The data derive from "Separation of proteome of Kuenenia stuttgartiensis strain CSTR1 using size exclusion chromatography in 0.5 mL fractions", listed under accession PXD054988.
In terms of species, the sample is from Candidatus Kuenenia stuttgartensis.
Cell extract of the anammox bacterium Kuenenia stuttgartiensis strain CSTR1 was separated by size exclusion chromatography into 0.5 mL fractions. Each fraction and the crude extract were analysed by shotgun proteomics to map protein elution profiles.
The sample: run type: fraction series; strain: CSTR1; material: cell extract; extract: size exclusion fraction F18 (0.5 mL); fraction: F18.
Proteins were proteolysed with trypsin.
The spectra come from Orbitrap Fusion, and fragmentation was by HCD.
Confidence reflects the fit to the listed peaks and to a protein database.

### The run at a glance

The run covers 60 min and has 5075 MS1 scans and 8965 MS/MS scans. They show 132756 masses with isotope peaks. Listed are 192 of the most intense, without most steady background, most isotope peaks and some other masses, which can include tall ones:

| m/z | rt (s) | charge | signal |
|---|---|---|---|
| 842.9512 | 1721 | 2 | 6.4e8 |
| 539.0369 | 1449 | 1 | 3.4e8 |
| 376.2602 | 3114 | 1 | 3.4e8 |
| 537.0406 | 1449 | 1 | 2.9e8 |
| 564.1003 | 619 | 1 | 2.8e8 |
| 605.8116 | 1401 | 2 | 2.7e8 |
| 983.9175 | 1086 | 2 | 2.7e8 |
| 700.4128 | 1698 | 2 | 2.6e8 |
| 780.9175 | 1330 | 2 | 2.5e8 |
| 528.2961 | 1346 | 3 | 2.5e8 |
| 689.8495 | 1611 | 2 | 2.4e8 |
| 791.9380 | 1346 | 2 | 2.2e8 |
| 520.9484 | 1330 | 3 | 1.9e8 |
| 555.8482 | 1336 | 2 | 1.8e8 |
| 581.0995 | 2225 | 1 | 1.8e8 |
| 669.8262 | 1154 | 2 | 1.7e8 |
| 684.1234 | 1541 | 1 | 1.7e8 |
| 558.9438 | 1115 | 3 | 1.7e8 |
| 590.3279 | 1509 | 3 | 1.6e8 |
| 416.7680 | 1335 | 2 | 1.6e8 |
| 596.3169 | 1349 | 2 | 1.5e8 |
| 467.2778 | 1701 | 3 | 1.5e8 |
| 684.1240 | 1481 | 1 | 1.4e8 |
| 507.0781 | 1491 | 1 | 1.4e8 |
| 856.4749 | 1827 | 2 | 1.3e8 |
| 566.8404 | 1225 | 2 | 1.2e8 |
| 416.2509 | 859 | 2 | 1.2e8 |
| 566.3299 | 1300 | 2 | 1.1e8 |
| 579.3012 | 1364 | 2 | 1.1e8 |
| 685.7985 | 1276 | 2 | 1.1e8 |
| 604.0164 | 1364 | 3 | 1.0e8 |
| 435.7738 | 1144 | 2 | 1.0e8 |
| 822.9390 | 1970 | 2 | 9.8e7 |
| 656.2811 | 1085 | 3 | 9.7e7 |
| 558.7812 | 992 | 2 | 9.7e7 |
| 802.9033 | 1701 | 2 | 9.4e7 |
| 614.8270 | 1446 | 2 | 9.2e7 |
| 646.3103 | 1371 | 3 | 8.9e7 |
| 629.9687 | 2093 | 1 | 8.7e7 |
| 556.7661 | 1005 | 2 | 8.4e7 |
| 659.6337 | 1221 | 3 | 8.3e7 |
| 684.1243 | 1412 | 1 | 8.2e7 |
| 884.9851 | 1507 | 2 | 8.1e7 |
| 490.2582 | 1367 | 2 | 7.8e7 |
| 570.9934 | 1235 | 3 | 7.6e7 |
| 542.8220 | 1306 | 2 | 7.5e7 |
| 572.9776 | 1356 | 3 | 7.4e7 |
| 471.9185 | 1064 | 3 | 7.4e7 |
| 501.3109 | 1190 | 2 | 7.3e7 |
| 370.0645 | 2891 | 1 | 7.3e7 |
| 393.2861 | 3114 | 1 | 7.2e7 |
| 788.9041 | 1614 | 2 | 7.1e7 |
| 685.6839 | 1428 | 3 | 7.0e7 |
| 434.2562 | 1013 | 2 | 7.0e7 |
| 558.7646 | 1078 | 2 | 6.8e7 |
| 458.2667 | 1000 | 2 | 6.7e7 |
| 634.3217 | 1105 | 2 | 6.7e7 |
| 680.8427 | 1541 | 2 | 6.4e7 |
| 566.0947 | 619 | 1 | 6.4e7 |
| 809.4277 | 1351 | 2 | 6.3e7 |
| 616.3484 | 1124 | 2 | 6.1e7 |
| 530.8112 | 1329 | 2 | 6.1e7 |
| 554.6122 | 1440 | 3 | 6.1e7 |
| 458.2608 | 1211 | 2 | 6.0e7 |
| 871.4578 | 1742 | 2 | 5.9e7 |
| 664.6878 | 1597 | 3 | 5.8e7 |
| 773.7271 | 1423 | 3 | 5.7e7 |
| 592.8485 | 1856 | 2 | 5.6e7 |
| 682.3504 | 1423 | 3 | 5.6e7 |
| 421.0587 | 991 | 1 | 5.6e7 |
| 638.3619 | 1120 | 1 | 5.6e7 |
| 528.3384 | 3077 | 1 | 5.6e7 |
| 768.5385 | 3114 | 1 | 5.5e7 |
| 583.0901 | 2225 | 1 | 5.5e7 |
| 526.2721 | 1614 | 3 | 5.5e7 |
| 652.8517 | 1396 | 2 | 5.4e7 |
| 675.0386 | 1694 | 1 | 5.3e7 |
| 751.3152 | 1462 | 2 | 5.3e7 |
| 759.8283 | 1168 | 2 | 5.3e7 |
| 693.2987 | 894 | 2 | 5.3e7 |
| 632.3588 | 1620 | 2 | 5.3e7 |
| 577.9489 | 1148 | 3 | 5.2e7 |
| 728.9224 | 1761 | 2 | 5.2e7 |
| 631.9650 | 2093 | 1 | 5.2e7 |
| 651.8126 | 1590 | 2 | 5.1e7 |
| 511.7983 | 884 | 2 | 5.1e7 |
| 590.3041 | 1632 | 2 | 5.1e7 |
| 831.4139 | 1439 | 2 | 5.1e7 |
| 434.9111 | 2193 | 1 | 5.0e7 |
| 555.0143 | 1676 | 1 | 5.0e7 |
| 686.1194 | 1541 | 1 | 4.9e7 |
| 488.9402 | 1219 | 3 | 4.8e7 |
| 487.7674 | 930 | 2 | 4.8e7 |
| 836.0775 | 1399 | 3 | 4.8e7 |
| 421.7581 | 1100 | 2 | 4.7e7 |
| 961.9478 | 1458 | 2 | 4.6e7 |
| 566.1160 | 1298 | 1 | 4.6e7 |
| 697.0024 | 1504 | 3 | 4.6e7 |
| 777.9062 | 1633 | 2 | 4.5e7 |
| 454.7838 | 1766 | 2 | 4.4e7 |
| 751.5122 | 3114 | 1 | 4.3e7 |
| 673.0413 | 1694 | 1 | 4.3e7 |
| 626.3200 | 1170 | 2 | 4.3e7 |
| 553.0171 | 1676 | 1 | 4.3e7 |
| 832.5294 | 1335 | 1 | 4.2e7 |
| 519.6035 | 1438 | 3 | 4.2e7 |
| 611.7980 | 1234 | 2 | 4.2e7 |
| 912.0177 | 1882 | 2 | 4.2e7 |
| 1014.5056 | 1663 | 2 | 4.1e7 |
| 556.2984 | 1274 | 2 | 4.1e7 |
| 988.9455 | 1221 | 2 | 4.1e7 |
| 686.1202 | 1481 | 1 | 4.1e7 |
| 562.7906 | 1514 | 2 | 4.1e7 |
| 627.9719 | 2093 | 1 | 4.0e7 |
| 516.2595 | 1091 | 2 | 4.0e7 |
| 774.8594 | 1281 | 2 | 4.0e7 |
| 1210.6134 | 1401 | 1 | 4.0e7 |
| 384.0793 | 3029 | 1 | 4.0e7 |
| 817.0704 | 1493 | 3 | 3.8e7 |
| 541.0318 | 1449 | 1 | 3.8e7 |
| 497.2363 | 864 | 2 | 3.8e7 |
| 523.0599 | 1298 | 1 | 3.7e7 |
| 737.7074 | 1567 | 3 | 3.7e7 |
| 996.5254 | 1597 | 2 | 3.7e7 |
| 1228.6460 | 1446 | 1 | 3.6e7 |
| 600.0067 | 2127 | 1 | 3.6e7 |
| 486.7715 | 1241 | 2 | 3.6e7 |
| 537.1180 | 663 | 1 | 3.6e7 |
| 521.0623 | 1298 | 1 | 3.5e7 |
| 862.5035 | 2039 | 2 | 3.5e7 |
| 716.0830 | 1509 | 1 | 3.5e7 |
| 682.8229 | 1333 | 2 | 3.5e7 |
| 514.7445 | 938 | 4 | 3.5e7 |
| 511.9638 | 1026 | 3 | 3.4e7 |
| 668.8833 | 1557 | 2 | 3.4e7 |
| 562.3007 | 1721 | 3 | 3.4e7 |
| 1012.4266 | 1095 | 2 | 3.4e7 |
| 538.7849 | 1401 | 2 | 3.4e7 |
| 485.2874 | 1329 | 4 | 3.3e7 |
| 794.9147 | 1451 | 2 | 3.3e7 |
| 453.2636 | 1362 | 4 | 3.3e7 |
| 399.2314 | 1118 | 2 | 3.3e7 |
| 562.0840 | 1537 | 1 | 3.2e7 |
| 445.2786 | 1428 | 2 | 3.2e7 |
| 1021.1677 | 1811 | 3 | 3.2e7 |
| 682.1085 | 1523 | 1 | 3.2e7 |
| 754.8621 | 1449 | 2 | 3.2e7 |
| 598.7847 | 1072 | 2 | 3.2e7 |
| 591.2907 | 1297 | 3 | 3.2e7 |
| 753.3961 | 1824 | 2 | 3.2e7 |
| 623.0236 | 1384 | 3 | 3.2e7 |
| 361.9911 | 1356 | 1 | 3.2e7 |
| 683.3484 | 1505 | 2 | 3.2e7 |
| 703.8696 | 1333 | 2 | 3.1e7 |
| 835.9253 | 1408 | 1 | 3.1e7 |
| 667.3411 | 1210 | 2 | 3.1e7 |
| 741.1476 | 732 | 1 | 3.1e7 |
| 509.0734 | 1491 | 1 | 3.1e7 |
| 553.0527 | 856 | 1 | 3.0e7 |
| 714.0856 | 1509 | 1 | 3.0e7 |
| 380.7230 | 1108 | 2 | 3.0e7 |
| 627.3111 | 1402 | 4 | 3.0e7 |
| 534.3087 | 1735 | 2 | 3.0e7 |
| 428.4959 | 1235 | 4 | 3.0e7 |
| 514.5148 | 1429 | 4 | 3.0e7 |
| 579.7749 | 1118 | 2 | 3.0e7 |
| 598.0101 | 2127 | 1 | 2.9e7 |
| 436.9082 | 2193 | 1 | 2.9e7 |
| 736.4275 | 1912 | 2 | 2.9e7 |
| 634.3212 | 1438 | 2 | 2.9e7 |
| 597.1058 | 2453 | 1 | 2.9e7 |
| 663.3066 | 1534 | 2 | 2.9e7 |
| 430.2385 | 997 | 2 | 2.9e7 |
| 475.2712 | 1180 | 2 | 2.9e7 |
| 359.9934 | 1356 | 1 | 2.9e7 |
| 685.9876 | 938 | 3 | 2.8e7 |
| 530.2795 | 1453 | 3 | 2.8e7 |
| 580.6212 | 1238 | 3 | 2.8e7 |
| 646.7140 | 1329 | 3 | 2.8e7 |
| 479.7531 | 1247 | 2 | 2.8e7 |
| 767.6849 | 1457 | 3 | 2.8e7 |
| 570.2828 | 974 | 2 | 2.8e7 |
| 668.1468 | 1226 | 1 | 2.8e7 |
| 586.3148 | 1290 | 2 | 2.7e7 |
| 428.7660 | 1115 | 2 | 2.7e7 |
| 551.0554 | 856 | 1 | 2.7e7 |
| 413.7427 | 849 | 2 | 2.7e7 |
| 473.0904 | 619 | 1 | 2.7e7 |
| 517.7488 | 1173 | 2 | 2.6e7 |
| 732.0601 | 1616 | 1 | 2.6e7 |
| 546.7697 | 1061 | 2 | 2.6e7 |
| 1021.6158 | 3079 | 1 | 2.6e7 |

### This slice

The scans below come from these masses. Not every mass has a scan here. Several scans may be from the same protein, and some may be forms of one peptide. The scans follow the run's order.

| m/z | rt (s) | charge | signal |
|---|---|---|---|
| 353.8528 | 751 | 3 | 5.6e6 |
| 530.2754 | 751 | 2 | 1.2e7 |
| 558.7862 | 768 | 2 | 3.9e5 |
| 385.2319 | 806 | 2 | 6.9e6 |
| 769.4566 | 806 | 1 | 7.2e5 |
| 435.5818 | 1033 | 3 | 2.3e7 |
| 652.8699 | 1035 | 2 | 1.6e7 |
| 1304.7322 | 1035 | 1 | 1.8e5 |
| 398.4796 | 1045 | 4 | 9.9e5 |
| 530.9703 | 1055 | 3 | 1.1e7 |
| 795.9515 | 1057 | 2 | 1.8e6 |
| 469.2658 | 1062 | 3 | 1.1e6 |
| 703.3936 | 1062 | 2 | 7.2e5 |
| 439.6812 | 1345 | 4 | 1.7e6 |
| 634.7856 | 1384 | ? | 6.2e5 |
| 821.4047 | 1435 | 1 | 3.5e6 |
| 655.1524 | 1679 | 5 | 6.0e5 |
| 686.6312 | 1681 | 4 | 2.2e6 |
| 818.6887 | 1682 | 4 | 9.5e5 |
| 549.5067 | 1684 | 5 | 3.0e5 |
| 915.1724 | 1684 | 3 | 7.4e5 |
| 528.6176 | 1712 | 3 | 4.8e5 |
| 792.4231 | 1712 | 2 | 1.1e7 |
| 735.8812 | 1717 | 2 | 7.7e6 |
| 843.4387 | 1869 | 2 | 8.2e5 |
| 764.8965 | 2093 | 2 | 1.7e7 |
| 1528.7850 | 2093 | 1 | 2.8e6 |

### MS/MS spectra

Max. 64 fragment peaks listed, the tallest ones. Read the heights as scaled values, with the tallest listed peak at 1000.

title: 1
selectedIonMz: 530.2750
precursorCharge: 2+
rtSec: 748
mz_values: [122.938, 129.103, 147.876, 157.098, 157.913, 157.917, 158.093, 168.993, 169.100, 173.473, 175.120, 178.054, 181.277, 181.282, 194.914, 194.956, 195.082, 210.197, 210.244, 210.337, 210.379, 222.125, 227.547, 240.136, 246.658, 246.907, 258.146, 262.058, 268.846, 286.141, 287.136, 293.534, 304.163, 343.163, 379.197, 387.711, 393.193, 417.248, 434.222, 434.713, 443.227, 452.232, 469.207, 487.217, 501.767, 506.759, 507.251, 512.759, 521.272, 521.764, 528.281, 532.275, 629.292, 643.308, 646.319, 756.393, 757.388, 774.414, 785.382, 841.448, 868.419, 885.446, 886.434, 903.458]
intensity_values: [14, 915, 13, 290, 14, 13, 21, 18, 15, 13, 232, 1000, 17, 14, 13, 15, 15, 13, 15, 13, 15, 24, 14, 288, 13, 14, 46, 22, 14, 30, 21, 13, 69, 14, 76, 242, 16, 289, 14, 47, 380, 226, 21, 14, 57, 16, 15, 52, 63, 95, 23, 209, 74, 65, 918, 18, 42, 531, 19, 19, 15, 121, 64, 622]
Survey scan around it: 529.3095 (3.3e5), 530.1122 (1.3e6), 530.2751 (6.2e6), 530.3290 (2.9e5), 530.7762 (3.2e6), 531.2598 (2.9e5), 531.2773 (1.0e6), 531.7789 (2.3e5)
Plausible peptides:
- GVEKNDLER (0.99)
Source protein: Elongation factor Tu (tufA, Q1Q123, Kuenenia stuttgartiensis)
Marked peaks: y_1 175.120, y_2 304.163, y_3 417.248, y_4 532.275, y_5 646.319, y_6 774.414, y_6²⁺ 387.711, y_7 903.458, y_7²⁺ 452.232, y_8²⁺ 501.767, b_2 157.098, b_3 286.141, b_5 528.281, b_6 643.308, b_7 756.393, y_1-NH3 158.093, y_2-NH3 287.136, y_5-NH3 629.292, y_6-NH3 757.388, y_6-NH3²⁺ 379.197, y_7-NH3 886.434, b_8-NH3²⁺ 434.713, a_2 129.103, a_3 258.146, precursor-H2O²⁺ 521.272, precursor-NH3²⁺ 521.764, NDL internal 343.163, EKND internal 487.217

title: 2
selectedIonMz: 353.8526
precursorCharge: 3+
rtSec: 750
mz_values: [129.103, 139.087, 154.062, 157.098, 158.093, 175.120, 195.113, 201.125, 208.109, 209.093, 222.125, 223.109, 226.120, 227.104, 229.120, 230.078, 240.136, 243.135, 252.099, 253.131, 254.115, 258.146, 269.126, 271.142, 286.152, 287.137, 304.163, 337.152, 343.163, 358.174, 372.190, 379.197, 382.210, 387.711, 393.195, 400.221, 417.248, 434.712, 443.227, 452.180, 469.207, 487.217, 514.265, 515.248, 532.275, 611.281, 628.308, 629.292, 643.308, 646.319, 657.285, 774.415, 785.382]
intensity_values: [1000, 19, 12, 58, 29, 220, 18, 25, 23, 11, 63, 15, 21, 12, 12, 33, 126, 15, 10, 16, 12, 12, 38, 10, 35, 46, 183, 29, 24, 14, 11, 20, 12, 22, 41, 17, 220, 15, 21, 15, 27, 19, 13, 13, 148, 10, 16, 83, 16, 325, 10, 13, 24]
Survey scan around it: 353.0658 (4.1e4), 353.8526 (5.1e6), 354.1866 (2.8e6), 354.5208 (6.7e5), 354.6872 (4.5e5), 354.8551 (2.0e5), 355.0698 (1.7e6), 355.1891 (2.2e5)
The same neutral mass as scan 1, at another charge and at about the same time. The peaks in common include that scan's b_6, y_1, y_2, y_3, y_4, y_5, y_6 and y_6²⁺.
Plausible peptides:
- GVEKNDLER (0.99)
Source protein: Elongation factor Tu (tufA, Q1Q123, Kuenenia stuttgartiensis)
Marked peaks: y_1 175.120, y_2 304.163, y_3 417.248, y_4 532.275, y_5 646.319, y_6 774.415, y_6²⁺ 387.711, b_2 157.098, b_6 643.308, y_1-NH3 158.093, y_2-H2O 286.152, y_2-NH3 287.137, y_3-NH3 400.221, y_4-H2O 514.265, y_4-NH3 515.248, y_5-H2O 628.308, y_5-NH3 629.292, y_6-NH3²⁺ 379.197, b_2-H2O 139.087, b_8-NH3²⁺ 434.712, a_2 129.103, a_3 258.146, VE-CO internal 201.125, VE internal 229.120, ND internal 230.078, LE internal 243.135, NDL internal 343.163, KND internal 358.174, EKN internal 372.190, EKND internal 487.217

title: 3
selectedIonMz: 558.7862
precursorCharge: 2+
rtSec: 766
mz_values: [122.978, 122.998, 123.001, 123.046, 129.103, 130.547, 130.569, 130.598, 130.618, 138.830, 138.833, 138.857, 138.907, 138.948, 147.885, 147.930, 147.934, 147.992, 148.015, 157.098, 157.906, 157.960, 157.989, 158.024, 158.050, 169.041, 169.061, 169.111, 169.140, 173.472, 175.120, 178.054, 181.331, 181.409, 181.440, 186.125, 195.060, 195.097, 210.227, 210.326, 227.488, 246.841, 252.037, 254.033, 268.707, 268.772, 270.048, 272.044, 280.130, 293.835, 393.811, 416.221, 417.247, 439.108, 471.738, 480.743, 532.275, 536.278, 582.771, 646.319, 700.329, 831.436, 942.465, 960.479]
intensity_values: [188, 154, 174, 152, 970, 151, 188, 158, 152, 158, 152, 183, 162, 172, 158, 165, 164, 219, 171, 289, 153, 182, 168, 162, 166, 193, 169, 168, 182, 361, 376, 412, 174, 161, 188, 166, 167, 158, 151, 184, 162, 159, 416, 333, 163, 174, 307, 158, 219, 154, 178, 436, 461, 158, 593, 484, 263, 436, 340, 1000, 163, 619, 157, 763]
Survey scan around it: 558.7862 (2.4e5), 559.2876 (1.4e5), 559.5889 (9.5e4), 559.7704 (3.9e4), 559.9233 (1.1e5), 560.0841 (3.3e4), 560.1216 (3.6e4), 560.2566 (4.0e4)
Against scan 2, the neutral mass is about 57.02 Da heavier. The peaks in common include scan 2's b_2, y_1, y_3, y_4 and y_5. Moved by the same mass, divided by the ion's charge: that scan's b_6 to 700.329, y_6 to 831.436, y_6²⁺ to 416.221.
Plausible peptides:
- GVEK[+57.0215]NDLER (0.75)
Source protein: Elongation factor Tu (tufA, Q1Q123, Kuenenia stuttgartiensis), if the peptide is right
Marked peaks: y_1 175.120, y_3 417.247, y_4 532.275, y_5 646.319, y_6 831.436, y_6²⁺ 416.221, y_7 960.479, y_7²⁺ 480.743, b_2 157.098, b_6 700.329, b_8 942.465, a_2 129.103

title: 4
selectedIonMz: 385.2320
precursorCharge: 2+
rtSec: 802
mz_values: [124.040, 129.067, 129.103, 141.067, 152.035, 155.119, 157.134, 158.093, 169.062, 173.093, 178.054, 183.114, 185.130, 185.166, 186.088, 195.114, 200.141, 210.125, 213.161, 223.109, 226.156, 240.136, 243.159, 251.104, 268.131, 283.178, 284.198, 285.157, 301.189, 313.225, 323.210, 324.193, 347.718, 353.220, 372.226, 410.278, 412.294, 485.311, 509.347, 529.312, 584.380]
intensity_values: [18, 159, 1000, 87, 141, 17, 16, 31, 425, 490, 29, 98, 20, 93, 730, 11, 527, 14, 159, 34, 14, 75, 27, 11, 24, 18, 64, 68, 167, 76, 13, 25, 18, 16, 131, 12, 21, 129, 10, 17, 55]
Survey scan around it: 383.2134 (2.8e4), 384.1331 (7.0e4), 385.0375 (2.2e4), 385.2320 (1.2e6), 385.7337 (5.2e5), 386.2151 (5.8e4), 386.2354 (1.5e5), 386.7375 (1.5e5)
Plausible peptides:
- GQVLAKPG (0.99)
Source protein: Elongation factor Tu (tufA, Q1Q123, Kuenenia stuttgartiensis)
Marked peaks: y_2 173.093, y_3 301.189, y_4 372.226, y_5 485.311, y_5²⁺ 243.159, y_6 584.380, b_2 186.088, b_3 285.157, b_7²⁺ 347.718, y_3-H2O 283.178, b_2-NH3 169.062, b_3-NH3 268.131, a_2 158.093, LA-CO internal 157.134, LA internal 185.130, VL-CO internal 185.166, AK internal 200.141, VL internal 213.161, KP internal 226.156, VLA internal 284.198, LAK internal 313.225, LAKP internal 410.278, VLAK internal 412.294

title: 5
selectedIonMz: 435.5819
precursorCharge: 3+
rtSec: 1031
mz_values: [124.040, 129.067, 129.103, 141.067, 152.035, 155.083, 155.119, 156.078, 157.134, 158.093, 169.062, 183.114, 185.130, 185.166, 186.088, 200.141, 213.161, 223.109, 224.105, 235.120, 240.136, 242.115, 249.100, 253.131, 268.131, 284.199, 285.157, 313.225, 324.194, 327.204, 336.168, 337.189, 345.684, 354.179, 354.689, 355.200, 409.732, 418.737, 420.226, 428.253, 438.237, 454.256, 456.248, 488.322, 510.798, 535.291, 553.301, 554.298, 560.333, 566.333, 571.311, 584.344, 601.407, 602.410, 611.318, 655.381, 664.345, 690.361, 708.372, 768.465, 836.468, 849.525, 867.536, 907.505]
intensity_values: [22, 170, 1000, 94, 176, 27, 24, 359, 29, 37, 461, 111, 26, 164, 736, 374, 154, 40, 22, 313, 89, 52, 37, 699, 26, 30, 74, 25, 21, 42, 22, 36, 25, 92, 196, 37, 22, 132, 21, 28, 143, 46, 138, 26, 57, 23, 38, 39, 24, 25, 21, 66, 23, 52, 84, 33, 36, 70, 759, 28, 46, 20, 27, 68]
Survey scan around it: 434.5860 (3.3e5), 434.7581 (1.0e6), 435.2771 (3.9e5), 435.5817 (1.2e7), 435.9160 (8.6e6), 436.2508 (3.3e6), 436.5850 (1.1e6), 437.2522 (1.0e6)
Relative to scan 4, this peptide measures about 535.27 Da heavier. Recurring here: scan 4's b_2 and b_3. Moved by the same mass, divided by the ion's charge: scan 4's y_2 to 708.372 (y_7 here), y_3 to 836.468 (y_8 here), y_4 to 907.505 (y_9 here), y_5²⁺ to 510.798 (y_10²⁺ here).
Plausible peptides:
- GQVLAKPGSITPH (0.99)
Source protein: Elongation factor Tu (tufA, Q1Q123, Kuenenia stuttgartiensis)
Marked peaks: y_1 156.078, y_2 253.131, y_3 354.179, y_5 554.298, y_6 611.318, y_7 708.372, y_7²⁺ 354.689, y_8 836.468, y_8²⁺ 418.737, y_9 907.505, y_9²⁺ 454.256, y_10²⁺ 510.798, y_11²⁺ 560.333, b_2 186.088, b_3 285.157, y_2-H2O 235.120, y_3-H2O 336.168, y_7-H2O 690.361, y_7-H2O²⁺ 345.684, y_8-H2O²⁺ 409.732, b_2-NH3 169.062, b_3-NH3 268.131, b_12-H2O²⁺ 566.333, a_2 158.093, PG internal 155.083, LA-CO internal 157.134, LA internal 185.130, VL-CO internal 185.166, AK internal 200.141, VL internal 213.161, PGS-H2O internal 224.105, PGS internal 242.115, VLA internal 284.199, LAK internal 313.225, PGSI internal 355.200, PGSIT internal 456.248, PGSITP internal 553.301

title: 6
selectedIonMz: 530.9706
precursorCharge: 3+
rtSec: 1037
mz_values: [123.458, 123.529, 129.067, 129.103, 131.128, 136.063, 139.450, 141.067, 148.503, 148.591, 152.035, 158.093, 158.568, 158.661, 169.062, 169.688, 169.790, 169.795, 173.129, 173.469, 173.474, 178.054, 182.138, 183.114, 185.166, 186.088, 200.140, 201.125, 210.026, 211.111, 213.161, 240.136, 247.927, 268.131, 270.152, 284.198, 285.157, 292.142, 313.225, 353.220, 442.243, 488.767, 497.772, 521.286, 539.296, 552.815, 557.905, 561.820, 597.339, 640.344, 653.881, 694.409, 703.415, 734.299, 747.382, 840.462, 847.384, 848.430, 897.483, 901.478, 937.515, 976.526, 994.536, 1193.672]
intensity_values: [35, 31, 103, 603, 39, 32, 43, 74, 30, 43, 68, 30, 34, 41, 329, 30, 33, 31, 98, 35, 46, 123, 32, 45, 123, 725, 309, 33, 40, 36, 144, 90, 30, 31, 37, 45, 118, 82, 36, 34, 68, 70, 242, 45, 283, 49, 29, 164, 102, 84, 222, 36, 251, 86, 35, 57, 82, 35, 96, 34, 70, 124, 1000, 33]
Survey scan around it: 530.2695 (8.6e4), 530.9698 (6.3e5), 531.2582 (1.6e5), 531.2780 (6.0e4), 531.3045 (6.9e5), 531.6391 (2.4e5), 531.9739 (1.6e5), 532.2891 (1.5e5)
Relative to scan 5, this peptide measures about 286.17 Da heavier. Shared peaks include scan 5's b_2 and b_3. Moved by the same mass: scan 5's y_1 to 442.243 (y_3 here), y_2 to 539.296 (y_4 here), y_3 to 640.344 (y_5 here), y_5 to 840.462 (y_7 here), y_6 to 897.483 (y_8 here).
Plausible peptides:
- GQVLAKPGSITPH[+57.0215]TK (0.75)
Source protein: Elongation factor Tu (tufA, Q1Q123, Kuenenia stuttgartiensis), if the peptide is right
Marked peaks: y_3 442.243, y_4 539.296, y_4²⁺ 270.152, y_5 640.344, y_7 840.462, y_8 897.483, y_9 994.536, y_9²⁺ 497.772, y_10²⁺ 561.820, y_11 1193.672, y_11²⁺ 597.339, y_12²⁺ 653.881, y_13²⁺ 703.415, b_2 186.088, b_3 285.157, y_1-H2O 129.103, y_4-H2O 521.286, y_9-H2O 976.526, y_9-H2O²⁺ 488.767, y_10-H2O²⁺ 552.815, y_13-H2O²⁺ 694.409, b_2-NH3 169.062, b_3-NH3 268.131, a_2 158.093, SI-CO internal 173.129, SI-H2O internal 183.114, VL-CO internal 185.166, AK internal 200.140, SI internal 201.125, VL internal 213.161, VLA internal 284.198, PH[+57.0215] internal 292.142, LAK internal 313.225

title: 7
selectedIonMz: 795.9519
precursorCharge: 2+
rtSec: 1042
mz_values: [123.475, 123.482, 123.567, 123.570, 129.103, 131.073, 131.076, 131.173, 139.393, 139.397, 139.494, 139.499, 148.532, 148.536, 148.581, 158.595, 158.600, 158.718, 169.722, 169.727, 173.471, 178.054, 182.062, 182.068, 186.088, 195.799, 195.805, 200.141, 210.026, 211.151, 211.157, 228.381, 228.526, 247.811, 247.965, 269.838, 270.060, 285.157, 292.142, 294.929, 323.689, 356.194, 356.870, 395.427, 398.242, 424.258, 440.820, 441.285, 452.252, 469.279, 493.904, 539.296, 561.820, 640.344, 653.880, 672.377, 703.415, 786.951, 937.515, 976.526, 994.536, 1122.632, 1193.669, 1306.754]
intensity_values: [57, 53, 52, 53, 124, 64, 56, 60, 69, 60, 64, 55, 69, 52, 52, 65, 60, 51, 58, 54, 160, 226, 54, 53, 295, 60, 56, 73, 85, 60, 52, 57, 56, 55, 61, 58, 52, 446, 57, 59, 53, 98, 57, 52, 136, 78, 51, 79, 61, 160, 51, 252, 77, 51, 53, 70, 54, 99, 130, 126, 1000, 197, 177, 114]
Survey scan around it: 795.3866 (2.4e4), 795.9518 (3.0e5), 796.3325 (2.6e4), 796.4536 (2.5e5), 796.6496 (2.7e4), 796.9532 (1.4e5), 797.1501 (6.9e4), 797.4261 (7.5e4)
Relative to scan 5, this peptide measures about 286.17 Da heavier. The peaks in common include scan 5's b_2 and b_3. Shifted by that mass, divided by the ion's charge: that scan's y_2 to 539.296 (y_4 here), y_3 to 640.344 (y_5 here), y_7 to 994.536 (y_9 here), y_8 to 1122.632 (y_10 here), y_8²⁺ to 561.820 (y_10²⁺ here).
Plausible peptides:
- GQVLAKPGSITPH[+57.0215]TK (0.75)
Source protein: Elongation factor Tu (tufA, Q1Q123, Kuenenia stuttgartiensis), if the peptide is right
Marked peaks: y_4 539.296, y_5 640.344, y_9 994.536, y_10 1122.632, y_10²⁺ 561.820, y_11 1193.669, y_12 1306.754, y_12²⁺ 653.880, y_13²⁺ 703.415, b_2 186.088, b_3 285.157, b_4 398.242, b_5 469.279, b_13²⁺ 672.377, y_1-H2O 129.103, y_9-H2O 976.526, b_5-NH3 452.252, a_5 441.285, precursor-H2O²⁺ 786.951, AK internal 200.141, PH[+57.0215] internal 292.142

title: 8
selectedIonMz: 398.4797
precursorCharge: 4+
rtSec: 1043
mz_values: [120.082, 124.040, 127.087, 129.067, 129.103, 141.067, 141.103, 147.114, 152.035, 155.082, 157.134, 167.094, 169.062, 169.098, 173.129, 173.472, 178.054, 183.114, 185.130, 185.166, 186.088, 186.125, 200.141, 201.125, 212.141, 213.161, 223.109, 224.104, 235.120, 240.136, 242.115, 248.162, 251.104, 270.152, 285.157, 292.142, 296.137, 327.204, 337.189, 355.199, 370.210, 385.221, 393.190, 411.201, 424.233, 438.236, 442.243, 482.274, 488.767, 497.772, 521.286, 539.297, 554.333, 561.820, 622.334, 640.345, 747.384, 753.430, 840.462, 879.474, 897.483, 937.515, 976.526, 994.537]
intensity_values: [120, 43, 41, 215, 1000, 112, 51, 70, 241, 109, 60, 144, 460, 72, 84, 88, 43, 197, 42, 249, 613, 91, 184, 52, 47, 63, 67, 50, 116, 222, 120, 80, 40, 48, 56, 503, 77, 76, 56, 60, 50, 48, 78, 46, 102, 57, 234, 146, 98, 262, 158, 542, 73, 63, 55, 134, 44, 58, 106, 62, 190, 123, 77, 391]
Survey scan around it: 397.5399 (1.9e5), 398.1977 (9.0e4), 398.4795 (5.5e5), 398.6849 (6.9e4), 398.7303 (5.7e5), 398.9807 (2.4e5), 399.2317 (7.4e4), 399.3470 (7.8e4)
Relative to scan 5, this peptide measures about 286.17 Da heavier. Recurring here: that scan's b_2 and b_3. Shifted by that mass: scan 5's y_1 to 442.243 (y_3 here), y_2 to 539.297 (y_4 here), y_3 to 640.345 (y_5 here), y_5 to 840.462 (y_7 here), y_6 to 897.483 (y_8 here).
Plausible peptides:
- GQVLAKPGSITPH[+57.0215]TK (0.75)
Source protein: Elongation factor Tu (tufA, Q1Q123, Kuenenia stuttgartiensis), if the peptide is right
Marked peaks: y_1 147.114, y_2 248.162, y_3 442.243, y_4 539.297, y_4²⁺ 270.152, y_5 640.345, y_6 753.430, y_7 840.462, y_8 897.483, y_9 994.537, y_9²⁺ 497.772, y_10²⁺ 561.820, b_2 186.088, b_3 285.157, b_14³⁺ 482.274, y_1-H2O 129.103, y_3-H2O 424.233, y_4-H2O 521.286, y_5-H2O 622.334, y_8-H2O 879.474, y_9-H2O 976.526, y_9-H2O²⁺ 488.767, b_2-NH3 169.062, PG-CO internal 127.087, PG internal 155.082, LA-CO internal 157.134, SI-CO internal 173.129, SI-H2O internal 183.114, LA internal 185.130, VL-CO internal 185.166, AK internal 200.141, SI internal 201.125, VL internal 213.161, PGS-H2O internal 224.104, PGS internal 242.115, PH[+57.0215] internal 292.142, H[+57.0215]T internal 296.137, PGSI internal 355.199, KPGS internal 370.210, TPH[+57.0215] internal 393.190

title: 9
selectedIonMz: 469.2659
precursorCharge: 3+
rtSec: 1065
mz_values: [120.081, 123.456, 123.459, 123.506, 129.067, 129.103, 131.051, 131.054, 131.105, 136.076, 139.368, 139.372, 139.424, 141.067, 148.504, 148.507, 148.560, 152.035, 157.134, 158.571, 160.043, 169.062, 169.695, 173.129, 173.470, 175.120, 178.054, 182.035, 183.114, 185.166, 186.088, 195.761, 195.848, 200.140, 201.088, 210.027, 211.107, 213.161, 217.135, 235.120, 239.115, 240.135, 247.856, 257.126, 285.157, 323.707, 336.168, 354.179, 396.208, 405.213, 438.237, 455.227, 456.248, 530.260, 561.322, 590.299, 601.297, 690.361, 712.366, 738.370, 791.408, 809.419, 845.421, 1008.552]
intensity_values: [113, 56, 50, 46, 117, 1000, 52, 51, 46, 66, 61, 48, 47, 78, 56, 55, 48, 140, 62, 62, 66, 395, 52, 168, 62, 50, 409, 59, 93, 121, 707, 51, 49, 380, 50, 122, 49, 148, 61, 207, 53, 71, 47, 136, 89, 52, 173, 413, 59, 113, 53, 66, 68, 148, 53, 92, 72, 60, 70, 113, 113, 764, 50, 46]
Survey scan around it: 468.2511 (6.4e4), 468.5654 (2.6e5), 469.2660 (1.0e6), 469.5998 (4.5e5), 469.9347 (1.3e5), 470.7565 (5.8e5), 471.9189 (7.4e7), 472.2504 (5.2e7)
Against scan 5, the neutral mass is about 101.05 Da heavier. Recurring here: that scan's b_2 and b_3. Shifted by that mass: that scan's y_1 to 257.126 (y_2 here), y_2 to 354.179 (y_3 here), y_3 to 455.227 (y_4 here), y_6 to 712.366 (y_7 here), y_7 to 809.419 (y_8 here).
Plausible peptides:
- GQVLAKPGSITPHT (0.99)
Source protein: Elongation factor Tu (tufA, Q1Q123, Kuenenia stuttgartiensis)
Marked peaks: y_2 257.126, y_2²⁺ 129.067, y_3 354.179, y_4 455.227, y_7 712.366, y_8 809.419, y_8²⁺ 405.213, y_10 1008.552, y_11²⁺ 561.322, b_2 186.088, b_3 285.157, y_2-H2O 239.115, y_3-H2O 336.168, y_8-H2O 791.408, y_8-H2O²⁺ 396.208, b_2-NH3 169.062, PGSIT internal 456.248

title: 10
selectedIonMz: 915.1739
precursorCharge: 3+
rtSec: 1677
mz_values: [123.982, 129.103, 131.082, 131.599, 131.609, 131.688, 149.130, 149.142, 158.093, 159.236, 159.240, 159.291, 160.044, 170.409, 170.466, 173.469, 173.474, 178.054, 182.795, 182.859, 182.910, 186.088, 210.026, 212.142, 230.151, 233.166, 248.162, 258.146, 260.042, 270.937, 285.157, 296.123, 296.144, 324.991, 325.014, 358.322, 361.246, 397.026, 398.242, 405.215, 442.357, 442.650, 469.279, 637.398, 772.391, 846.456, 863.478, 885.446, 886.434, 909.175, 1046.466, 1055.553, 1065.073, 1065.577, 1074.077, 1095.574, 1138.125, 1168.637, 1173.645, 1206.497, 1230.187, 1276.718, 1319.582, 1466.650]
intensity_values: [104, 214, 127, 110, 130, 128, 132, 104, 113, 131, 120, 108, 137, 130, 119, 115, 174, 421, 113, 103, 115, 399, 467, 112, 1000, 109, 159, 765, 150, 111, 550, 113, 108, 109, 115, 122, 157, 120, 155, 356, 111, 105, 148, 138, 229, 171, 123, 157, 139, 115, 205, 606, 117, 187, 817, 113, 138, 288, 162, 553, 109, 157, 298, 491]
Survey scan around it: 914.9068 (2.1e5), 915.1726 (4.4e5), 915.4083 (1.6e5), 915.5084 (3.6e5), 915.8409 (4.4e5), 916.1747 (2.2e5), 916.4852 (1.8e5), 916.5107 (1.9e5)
Against scan 9, the neutral mass is about 1337.72 Da heavier. The peaks in common include that scan's b_2 and b_3. Moved by the same mass, divided by the ion's charge: that scan's y_8²⁺ to 1074.077 (y_19²⁺ here), y_11²⁺ to 1230.187 (y_22²⁺ here).
Plausible peptides:
- GQVLAKPGSITPHTKYEAEVYILTK (0.90)
Source protein: Elongation factor Tu (tufA, Q1Q123, Kuenenia stuttgartiensis)
Marked peaks: y_2 248.162, y_3 361.246, y_5 637.398, y_14²⁺ 846.456, y_19²⁺ 1074.077, y_20²⁺ 1138.125, y_21²⁺ 1173.645, y_22²⁺ 1230.187, b_2 186.088, b_3 285.157, b_4 398.242, b_5 469.279, y_1-H2O 129.103, y_2-H2O 230.151, y_19-H2O²⁺ 1065.073, a_2 158.093, precursor-H2O³⁺ 909.175, GSI internal 258.146, y_19-H2O²⁺ isotope 1065.577

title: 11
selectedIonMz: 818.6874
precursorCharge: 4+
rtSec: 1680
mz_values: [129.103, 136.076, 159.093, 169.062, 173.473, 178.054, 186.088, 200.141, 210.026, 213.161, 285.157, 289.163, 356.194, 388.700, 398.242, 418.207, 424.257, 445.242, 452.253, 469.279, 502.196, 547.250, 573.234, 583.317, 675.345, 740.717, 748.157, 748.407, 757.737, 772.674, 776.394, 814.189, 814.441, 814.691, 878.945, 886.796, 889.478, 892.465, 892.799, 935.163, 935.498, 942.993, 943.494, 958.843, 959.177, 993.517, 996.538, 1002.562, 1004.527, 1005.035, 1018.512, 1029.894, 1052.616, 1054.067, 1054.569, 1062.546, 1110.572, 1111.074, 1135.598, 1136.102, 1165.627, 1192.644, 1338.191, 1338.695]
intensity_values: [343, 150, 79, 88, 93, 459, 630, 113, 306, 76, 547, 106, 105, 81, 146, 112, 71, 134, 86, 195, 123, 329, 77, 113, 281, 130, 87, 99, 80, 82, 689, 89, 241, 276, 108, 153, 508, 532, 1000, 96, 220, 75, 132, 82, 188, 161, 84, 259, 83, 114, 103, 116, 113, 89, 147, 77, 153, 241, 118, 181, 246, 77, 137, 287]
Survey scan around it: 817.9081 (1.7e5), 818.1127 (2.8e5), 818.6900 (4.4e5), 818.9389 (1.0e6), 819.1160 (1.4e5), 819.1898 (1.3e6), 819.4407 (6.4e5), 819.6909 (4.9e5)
Compared with scan 10, this peptide measures about 528.22 Da heavier. The peaks in common include that scan's b_2, b_3, b_4 and b_5. Moved by the same mass, divided by the ion's charge: scan 10's y_2 to 776.394 (y_7 here), y_3 to 889.478 (y_8 here), y_5 to 1165.627 (y_10 here), y_14²⁺ to 1110.572 (y_19²⁺ here), y_19²⁺ to 1338.191 (y_24²⁺ here).
Plausible peptides:
- GQVLAKPGSITPHTKYEAEVYILTKEEGGR (0.99)
Source protein: Elongation factor Tu (tufA, Q1Q123, Kuenenia stuttgartiensis)
Marked peaks: y_3 289.163, y_4 418.207, y_5 547.250, y_6 675.345, y_7 776.394, y_7²⁺ 388.700, y_8 889.478, y_8²⁺ 445.242, y_9 1002.562, y_10 1165.627, y_10²⁺ 583.317, y_15²⁺ 878.945, y_16²⁺ 942.993, y_17²⁺ 993.517, y_19²⁺ 1110.572, y_19³⁺ 740.717, y_24²⁺ 1338.191, y_24³⁺ 892.465, y_25³⁺ 935.163, y_26³⁺ 958.843, y_27³⁺ 996.538, b_2 186.088, b_3 285.157, b_4 398.242, b_5 469.279, b_11 1052.616, b_19²⁺ 1004.527, b_20²⁺ 1054.067, b_21²⁺ 1135.598, b_2-NH3 169.062, b_5-NH3 452.253, precursor-H2O⁴⁺ 814.189, precursor-NH3⁴⁺ 814.441, AK internal 200.141, VL internal 213.161, immonium Y 136.076, precursor-NH3⁴⁺ isotope 814.691, y_24³⁺ isotope 892.799, y_25³⁺ isotope 935.498, y_16²⁺ isotope 943.494, y_26³⁺ isotope 959.177, b_19²⁺ isotope 1005.035, b_20²⁺ isotope 1054.569, y_19²⁺ isotope 1111.074, b_21²⁺ isotope 1136.102, y_24²⁺ isotope 1338.695

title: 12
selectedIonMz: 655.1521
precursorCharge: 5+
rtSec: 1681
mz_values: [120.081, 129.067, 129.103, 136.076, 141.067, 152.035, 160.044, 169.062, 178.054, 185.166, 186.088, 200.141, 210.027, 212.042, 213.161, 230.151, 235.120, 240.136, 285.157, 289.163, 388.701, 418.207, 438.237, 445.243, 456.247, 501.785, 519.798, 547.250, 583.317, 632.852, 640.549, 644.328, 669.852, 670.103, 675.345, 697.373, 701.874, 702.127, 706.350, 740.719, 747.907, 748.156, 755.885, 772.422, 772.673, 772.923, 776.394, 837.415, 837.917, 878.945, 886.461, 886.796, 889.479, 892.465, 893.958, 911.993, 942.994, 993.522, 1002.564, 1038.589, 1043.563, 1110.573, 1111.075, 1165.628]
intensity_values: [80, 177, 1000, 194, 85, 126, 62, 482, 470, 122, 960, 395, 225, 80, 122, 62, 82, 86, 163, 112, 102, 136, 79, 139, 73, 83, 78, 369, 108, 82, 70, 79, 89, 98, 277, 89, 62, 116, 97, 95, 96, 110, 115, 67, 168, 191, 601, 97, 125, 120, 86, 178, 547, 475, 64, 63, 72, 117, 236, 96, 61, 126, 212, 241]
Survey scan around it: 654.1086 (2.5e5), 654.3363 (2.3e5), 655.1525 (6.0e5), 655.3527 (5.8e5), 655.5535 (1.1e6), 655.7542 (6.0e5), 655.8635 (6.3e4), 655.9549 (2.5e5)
Same neutral mass as scan 11, in a different charge state and at about the same time. Shared peaks include that scan's y_10, y_10²⁺, y_15²⁺, y_16²⁺, y_17²⁺, y_19²⁺, y_19³⁺ and y_24³⁺.
Plausible peptides:
- GQVLAKPGSITPHTKYEAEVYILTKEEGGR (0.99)
Source protein: Elongation factor Tu (tufA, Q1Q123, Kuenenia stuttgartiensis)
Marked peaks: y_3 289.163, y_4 418.207, y_5 547.250, y_6 675.345, y_7 776.394, y_7²⁺ 388.701, y_8 889.479, y_8²⁺ 445.243, y_9 1002.564, y_9²⁺ 501.785, y_10 1165.628, y_10²⁺ 583.317, y_11²⁺ 632.852, y_12²⁺ 697.373, y_15²⁺ 878.945, y_16²⁺ 942.994, y_17²⁺ 993.522, y_19²⁺ 1110.573, y_19³⁺ 740.719, y_24³⁺ 892.465, b_2 186.088, b_3 285.157, b_2-NH3 169.062, VL-CO internal 185.166, AK internal 200.141, VL internal 213.161, TK internal 230.151, PH internal 235.120, PGSIT internal 456.247, immonium Y 136.076, y_19²⁺ isotope 1111.075

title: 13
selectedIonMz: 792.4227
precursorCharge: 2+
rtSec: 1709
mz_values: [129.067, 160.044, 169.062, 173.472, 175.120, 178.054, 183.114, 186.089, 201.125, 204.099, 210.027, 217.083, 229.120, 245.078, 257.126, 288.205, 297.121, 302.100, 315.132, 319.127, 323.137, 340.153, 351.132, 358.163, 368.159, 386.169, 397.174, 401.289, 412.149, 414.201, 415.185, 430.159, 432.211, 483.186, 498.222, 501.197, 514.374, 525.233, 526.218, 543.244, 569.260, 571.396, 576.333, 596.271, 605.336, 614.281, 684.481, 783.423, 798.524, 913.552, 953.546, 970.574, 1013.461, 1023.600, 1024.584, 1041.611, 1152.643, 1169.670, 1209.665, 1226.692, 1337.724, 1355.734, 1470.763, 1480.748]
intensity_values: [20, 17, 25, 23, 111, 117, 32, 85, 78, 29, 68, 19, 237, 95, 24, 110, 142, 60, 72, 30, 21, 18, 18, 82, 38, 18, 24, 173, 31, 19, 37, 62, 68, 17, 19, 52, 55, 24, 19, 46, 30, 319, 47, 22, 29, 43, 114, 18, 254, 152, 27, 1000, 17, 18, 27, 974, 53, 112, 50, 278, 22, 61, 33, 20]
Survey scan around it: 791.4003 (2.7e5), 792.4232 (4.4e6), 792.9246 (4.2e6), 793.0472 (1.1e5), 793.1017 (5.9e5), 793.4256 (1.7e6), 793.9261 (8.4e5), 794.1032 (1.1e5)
Plausible peptides:
- LDEGQAGDNLGLLLR (0.99)
Source protein: Elongation factor Tu (tufA, Q1Q123, Kuenenia stuttgartiensis)
Marked peaks: y_1 175.120, y_2 288.205, y_3 401.289, y_4 514.374, y_5 571.396, y_6 684.481, y_7 798.524, y_8 913.552, y_9 970.574, y_10 1041.611, y_11 1169.670, y_12 1226.692, y_13 1355.734, y_14 1470.763, b_2 229.120, b_3 358.163, b_4 415.185, b_5 543.244, b_6 614.281, b_10 1013.461, y_9-NH3 953.546, y_10-H2O 1023.600, y_10-NH3 1024.584, y_11-NH3 1152.643, y_11-H2O²⁺ 576.333, y_12-NH3 1209.665, y_12-NH3²⁺ 605.336, y_13-H2O 1337.724, b_3-H2O 340.153, b_4-H2O 397.174, b_5-H2O 525.233, b_5-NH3 526.218, b_6-H2O 596.271, a_2 201.125, precursor-H2O²⁺ 783.423, AG internal 129.067, GQ internal 186.089, DE-CO internal 217.083, DE internal 245.078, GQA internal 257.126, EGQ-H2O internal 297.121, DEG internal 302.100, EGQ internal 315.132, EGQA internal 386.169, DEGQ internal 430.159

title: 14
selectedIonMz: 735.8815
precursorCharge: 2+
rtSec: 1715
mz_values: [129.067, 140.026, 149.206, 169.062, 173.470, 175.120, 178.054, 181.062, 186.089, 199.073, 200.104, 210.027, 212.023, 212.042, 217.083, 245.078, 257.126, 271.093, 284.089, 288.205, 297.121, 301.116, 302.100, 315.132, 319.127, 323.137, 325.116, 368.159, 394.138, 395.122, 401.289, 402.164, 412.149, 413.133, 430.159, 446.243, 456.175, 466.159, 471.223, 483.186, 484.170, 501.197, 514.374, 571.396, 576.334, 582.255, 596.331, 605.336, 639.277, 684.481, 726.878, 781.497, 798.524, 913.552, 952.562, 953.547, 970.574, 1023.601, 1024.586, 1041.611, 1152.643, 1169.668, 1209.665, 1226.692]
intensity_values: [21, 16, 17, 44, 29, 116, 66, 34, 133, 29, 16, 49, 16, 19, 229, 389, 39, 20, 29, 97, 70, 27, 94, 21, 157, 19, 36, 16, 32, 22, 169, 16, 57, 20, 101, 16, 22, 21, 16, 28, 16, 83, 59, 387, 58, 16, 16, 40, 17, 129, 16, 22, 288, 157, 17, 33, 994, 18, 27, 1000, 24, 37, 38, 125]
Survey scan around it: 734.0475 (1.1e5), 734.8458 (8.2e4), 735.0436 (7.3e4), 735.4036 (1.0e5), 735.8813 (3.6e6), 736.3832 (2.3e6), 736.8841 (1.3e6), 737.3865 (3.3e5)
Relative to scan 13, the neutral mass is about 113.08 Da lighter. The peaks in common include scan 13's y_5, y_6, y_7, y_8, y_9, y_10, y_11 and y_12. Moved by the same mass: that scan's b_3 to 245.078 (b_2 here), b_4 to 302.100 (b_3 here), b_5 to 430.159 (b_4 here), b_6 to 501.197 (b_5 here).
Plausible peptides:
- DEGQAGDNLGLLLR (0.99)
Source protein: Elongation factor Tu (tufA, Q1Q123, Kuenenia stuttgartiensis)
Marked peaks: y_1 175.120, y_2 288.205, y_3 401.289, y_4 514.374, y_5 571.396, y_6 684.481, y_7 798.524, y_8 913.552, y_9 970.574, y_10 1041.611, y_11 1169.668, y_12 1226.692, b_2 245.078, b_3 302.100, b_4 430.159, b_5 501.197, y_7-NH3 781.497, y_9-H2O 952.562, y_9-NH3 953.547, y_10-H2O 1023.601, y_10-NH3 1024.586, y_11-NH3 1152.643, y_11-H2O²⁺ 576.334, y_12-NH3 1209.665, y_12-NH3²⁺ 605.336, b_3-H2O 284.089, b_4-H2O 412.149, b_4-NH3 413.133, b_5-H2O 483.186, b_5-NH3 484.170, a_2 217.083, a_4 402.164, precursor-H2O²⁺ 726.878, AG internal 129.067, GQ internal 186.089, QA internal 200.104, GQA internal 257.126, EGQ-H2O internal 297.121, EGQ internal 315.132

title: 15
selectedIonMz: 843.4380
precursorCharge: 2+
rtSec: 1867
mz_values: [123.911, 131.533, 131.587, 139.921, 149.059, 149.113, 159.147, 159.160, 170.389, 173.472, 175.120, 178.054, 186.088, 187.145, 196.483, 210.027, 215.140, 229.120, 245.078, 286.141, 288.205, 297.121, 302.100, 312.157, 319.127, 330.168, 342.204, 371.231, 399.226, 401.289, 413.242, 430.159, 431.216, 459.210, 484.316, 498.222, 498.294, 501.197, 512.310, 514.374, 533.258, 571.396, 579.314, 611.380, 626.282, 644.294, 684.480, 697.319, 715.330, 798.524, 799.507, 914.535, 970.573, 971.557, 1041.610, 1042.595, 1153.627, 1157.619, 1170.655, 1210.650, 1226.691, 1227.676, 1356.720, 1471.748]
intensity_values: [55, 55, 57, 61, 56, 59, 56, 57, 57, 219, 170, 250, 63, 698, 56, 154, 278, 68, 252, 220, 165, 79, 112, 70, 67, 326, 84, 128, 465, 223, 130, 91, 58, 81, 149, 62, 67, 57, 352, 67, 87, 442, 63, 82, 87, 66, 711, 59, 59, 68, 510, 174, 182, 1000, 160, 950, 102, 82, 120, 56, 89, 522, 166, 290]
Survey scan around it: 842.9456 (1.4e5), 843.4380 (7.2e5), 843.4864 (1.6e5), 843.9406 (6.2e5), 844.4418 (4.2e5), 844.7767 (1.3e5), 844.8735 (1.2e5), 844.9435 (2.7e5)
Relative to scan 13, the neutral mass is about 102.03 Da heavier. Recurring here: scan 13's y_1, y_2, y_3, y_4, y_5 and y_6.
Plausible peptides:
- TLDEGQAGDN[+0.9840]LGLLLR (0.99)
Source protein: Elongation factor Tu (tufA, Q1Q123, Kuenenia stuttgartiensis)
Marked peaks: y_1 175.120, y_2 288.205, y_3 401.289, y_4 514.374, y_5 571.396, y_6 684.480, y_7 799.507, y_8 914.535, y_9 971.557, y_10 1042.595, y_11 1170.655, y_12 1227.676, y_13 1356.720, y_14 1471.748, b_2 215.140, b_3 330.168, b_4 459.210, b_6 644.294, b_7 715.330, y_11-NH3 1153.627, y_12-NH3 1210.650, b_3-H2O 312.157, b_5-H2O 498.222, b_6-H2O 626.282, b_7-H2O 697.319, a_2 187.145, a_4 431.216, GQ internal 186.088, LD internal 229.120, DE internal 245.078, N[+0.9840]LG internal 286.141, DEG internal 302.100, N[+0.9840]LGL internal 399.226, DEGQ internal 430.159

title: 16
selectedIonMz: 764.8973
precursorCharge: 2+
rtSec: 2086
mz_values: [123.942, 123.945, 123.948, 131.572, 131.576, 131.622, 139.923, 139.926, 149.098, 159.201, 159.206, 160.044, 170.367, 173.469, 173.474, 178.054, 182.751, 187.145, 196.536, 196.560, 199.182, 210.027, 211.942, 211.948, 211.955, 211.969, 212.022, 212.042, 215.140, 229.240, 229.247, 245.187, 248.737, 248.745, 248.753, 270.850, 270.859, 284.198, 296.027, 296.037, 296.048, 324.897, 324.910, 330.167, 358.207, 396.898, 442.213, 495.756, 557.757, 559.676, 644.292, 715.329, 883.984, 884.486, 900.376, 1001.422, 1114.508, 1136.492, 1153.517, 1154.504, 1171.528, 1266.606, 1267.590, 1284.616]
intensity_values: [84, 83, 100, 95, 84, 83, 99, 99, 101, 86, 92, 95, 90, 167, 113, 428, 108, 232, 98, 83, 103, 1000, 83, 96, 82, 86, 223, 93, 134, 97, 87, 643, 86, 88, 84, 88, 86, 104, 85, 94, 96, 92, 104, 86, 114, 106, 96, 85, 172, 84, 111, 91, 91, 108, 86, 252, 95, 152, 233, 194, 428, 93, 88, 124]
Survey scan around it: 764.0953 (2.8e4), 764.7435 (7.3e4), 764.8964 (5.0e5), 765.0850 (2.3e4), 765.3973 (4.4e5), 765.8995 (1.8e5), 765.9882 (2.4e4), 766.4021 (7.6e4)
Compared with scan 15, the neutral mass is about 157.08 Da lighter. Shared peaks include scan 15's b_2, b_3, b_6 and b_7.
Plausible peptides:
- TLDEGQAGDNLGLLL (0.99)
Source protein: Elongation factor Tu (tufA, Q1Q123, Kuenenia stuttgartiensis)
Marked peaks: y_2 245.187, b_2 215.140, b_3 330.167, b_6 644.292, b_7 715.329, b_10 1001.422, b_11 1114.508, b_12 1171.528, b_13 1284.616, b_12-H2O 1153.517, b_12-NH3 1154.504, b_13-H2O 1266.606, b_13-NH3 1267.590, a_2 187.145, LGL internal 284.198

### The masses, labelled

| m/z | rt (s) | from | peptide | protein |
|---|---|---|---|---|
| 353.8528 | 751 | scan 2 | GVEKNDLER | tufA |
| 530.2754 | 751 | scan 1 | GVEKNDLER | tufA |
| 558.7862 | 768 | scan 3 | GVEK[+57.0215]NDLER (uncertain) | tufA, if the peptide is right |
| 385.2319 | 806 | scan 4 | GQVLAKPG | tufA |
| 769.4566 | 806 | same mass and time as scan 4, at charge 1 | GQVLAKPG | tufA |
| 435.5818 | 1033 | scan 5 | GQVLAKPGSITPH | tufA |
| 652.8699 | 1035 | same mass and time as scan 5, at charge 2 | GQVLAKPGSITPH | tufA |
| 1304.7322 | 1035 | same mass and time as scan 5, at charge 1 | GQVLAKPGSITPH | tufA |
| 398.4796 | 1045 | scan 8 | GQVLAKPGSITPH[+57.0215]TK (uncertain) | tufA, if the peptide is right |
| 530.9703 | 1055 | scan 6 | GQVLAKPGSITPH[+57.0215]TK (uncertain) | tufA, if the peptide is right |
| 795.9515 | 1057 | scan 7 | GQVLAKPGSITPH[+57.0215]TK (uncertain) | tufA, if the peptide is right |
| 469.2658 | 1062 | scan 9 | GQVLAKPGSITPHT | tufA |
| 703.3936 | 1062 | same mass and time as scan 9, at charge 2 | GQVLAKPGSITPHT | tufA |
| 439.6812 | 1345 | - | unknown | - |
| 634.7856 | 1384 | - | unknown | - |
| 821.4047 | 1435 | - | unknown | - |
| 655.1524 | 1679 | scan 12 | GQVLAKPGSITPHTKYEAEVYILTKEEGGR | tufA |
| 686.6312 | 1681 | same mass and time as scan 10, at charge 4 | GQVLAKPGSITPHTKYEAEVYILTK | tufA |
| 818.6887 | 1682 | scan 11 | GQVLAKPGSITPHTKYEAEVYILTKEEGGR | tufA |
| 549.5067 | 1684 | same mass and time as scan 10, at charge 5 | GQVLAKPGSITPHTKYEAEVYILTK | tufA |
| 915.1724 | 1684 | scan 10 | GQVLAKPGSITPHTKYEAEVYILTK | tufA |
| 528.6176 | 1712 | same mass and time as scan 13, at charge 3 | LDEGQAGDNLGLLLR | tufA |
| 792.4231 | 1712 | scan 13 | LDEGQAGDNLGLLLR | tufA |
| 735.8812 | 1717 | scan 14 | DEGQAGDNLGLLLR | tufA |
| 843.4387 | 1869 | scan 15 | TLDEGQAGDN[+0.9840]LGLLLR | tufA |
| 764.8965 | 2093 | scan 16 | TLDEGQAGDNLGLLL | tufA |
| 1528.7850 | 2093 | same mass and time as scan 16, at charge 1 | TLDEGQAGDNLGLLL | tufA |

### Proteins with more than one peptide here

- Scans 1, 2, 4, 5, 9, 10, 11, 12, 13, 14, 15 and 16: 10 peptides of Elongation factor Tu (tufA, Q1Q123, Kuenenia stuttgartiensis). These scans cover residues 271-325 of its 400 residues. Scans 3, 6, 7 and 8 may belong here too.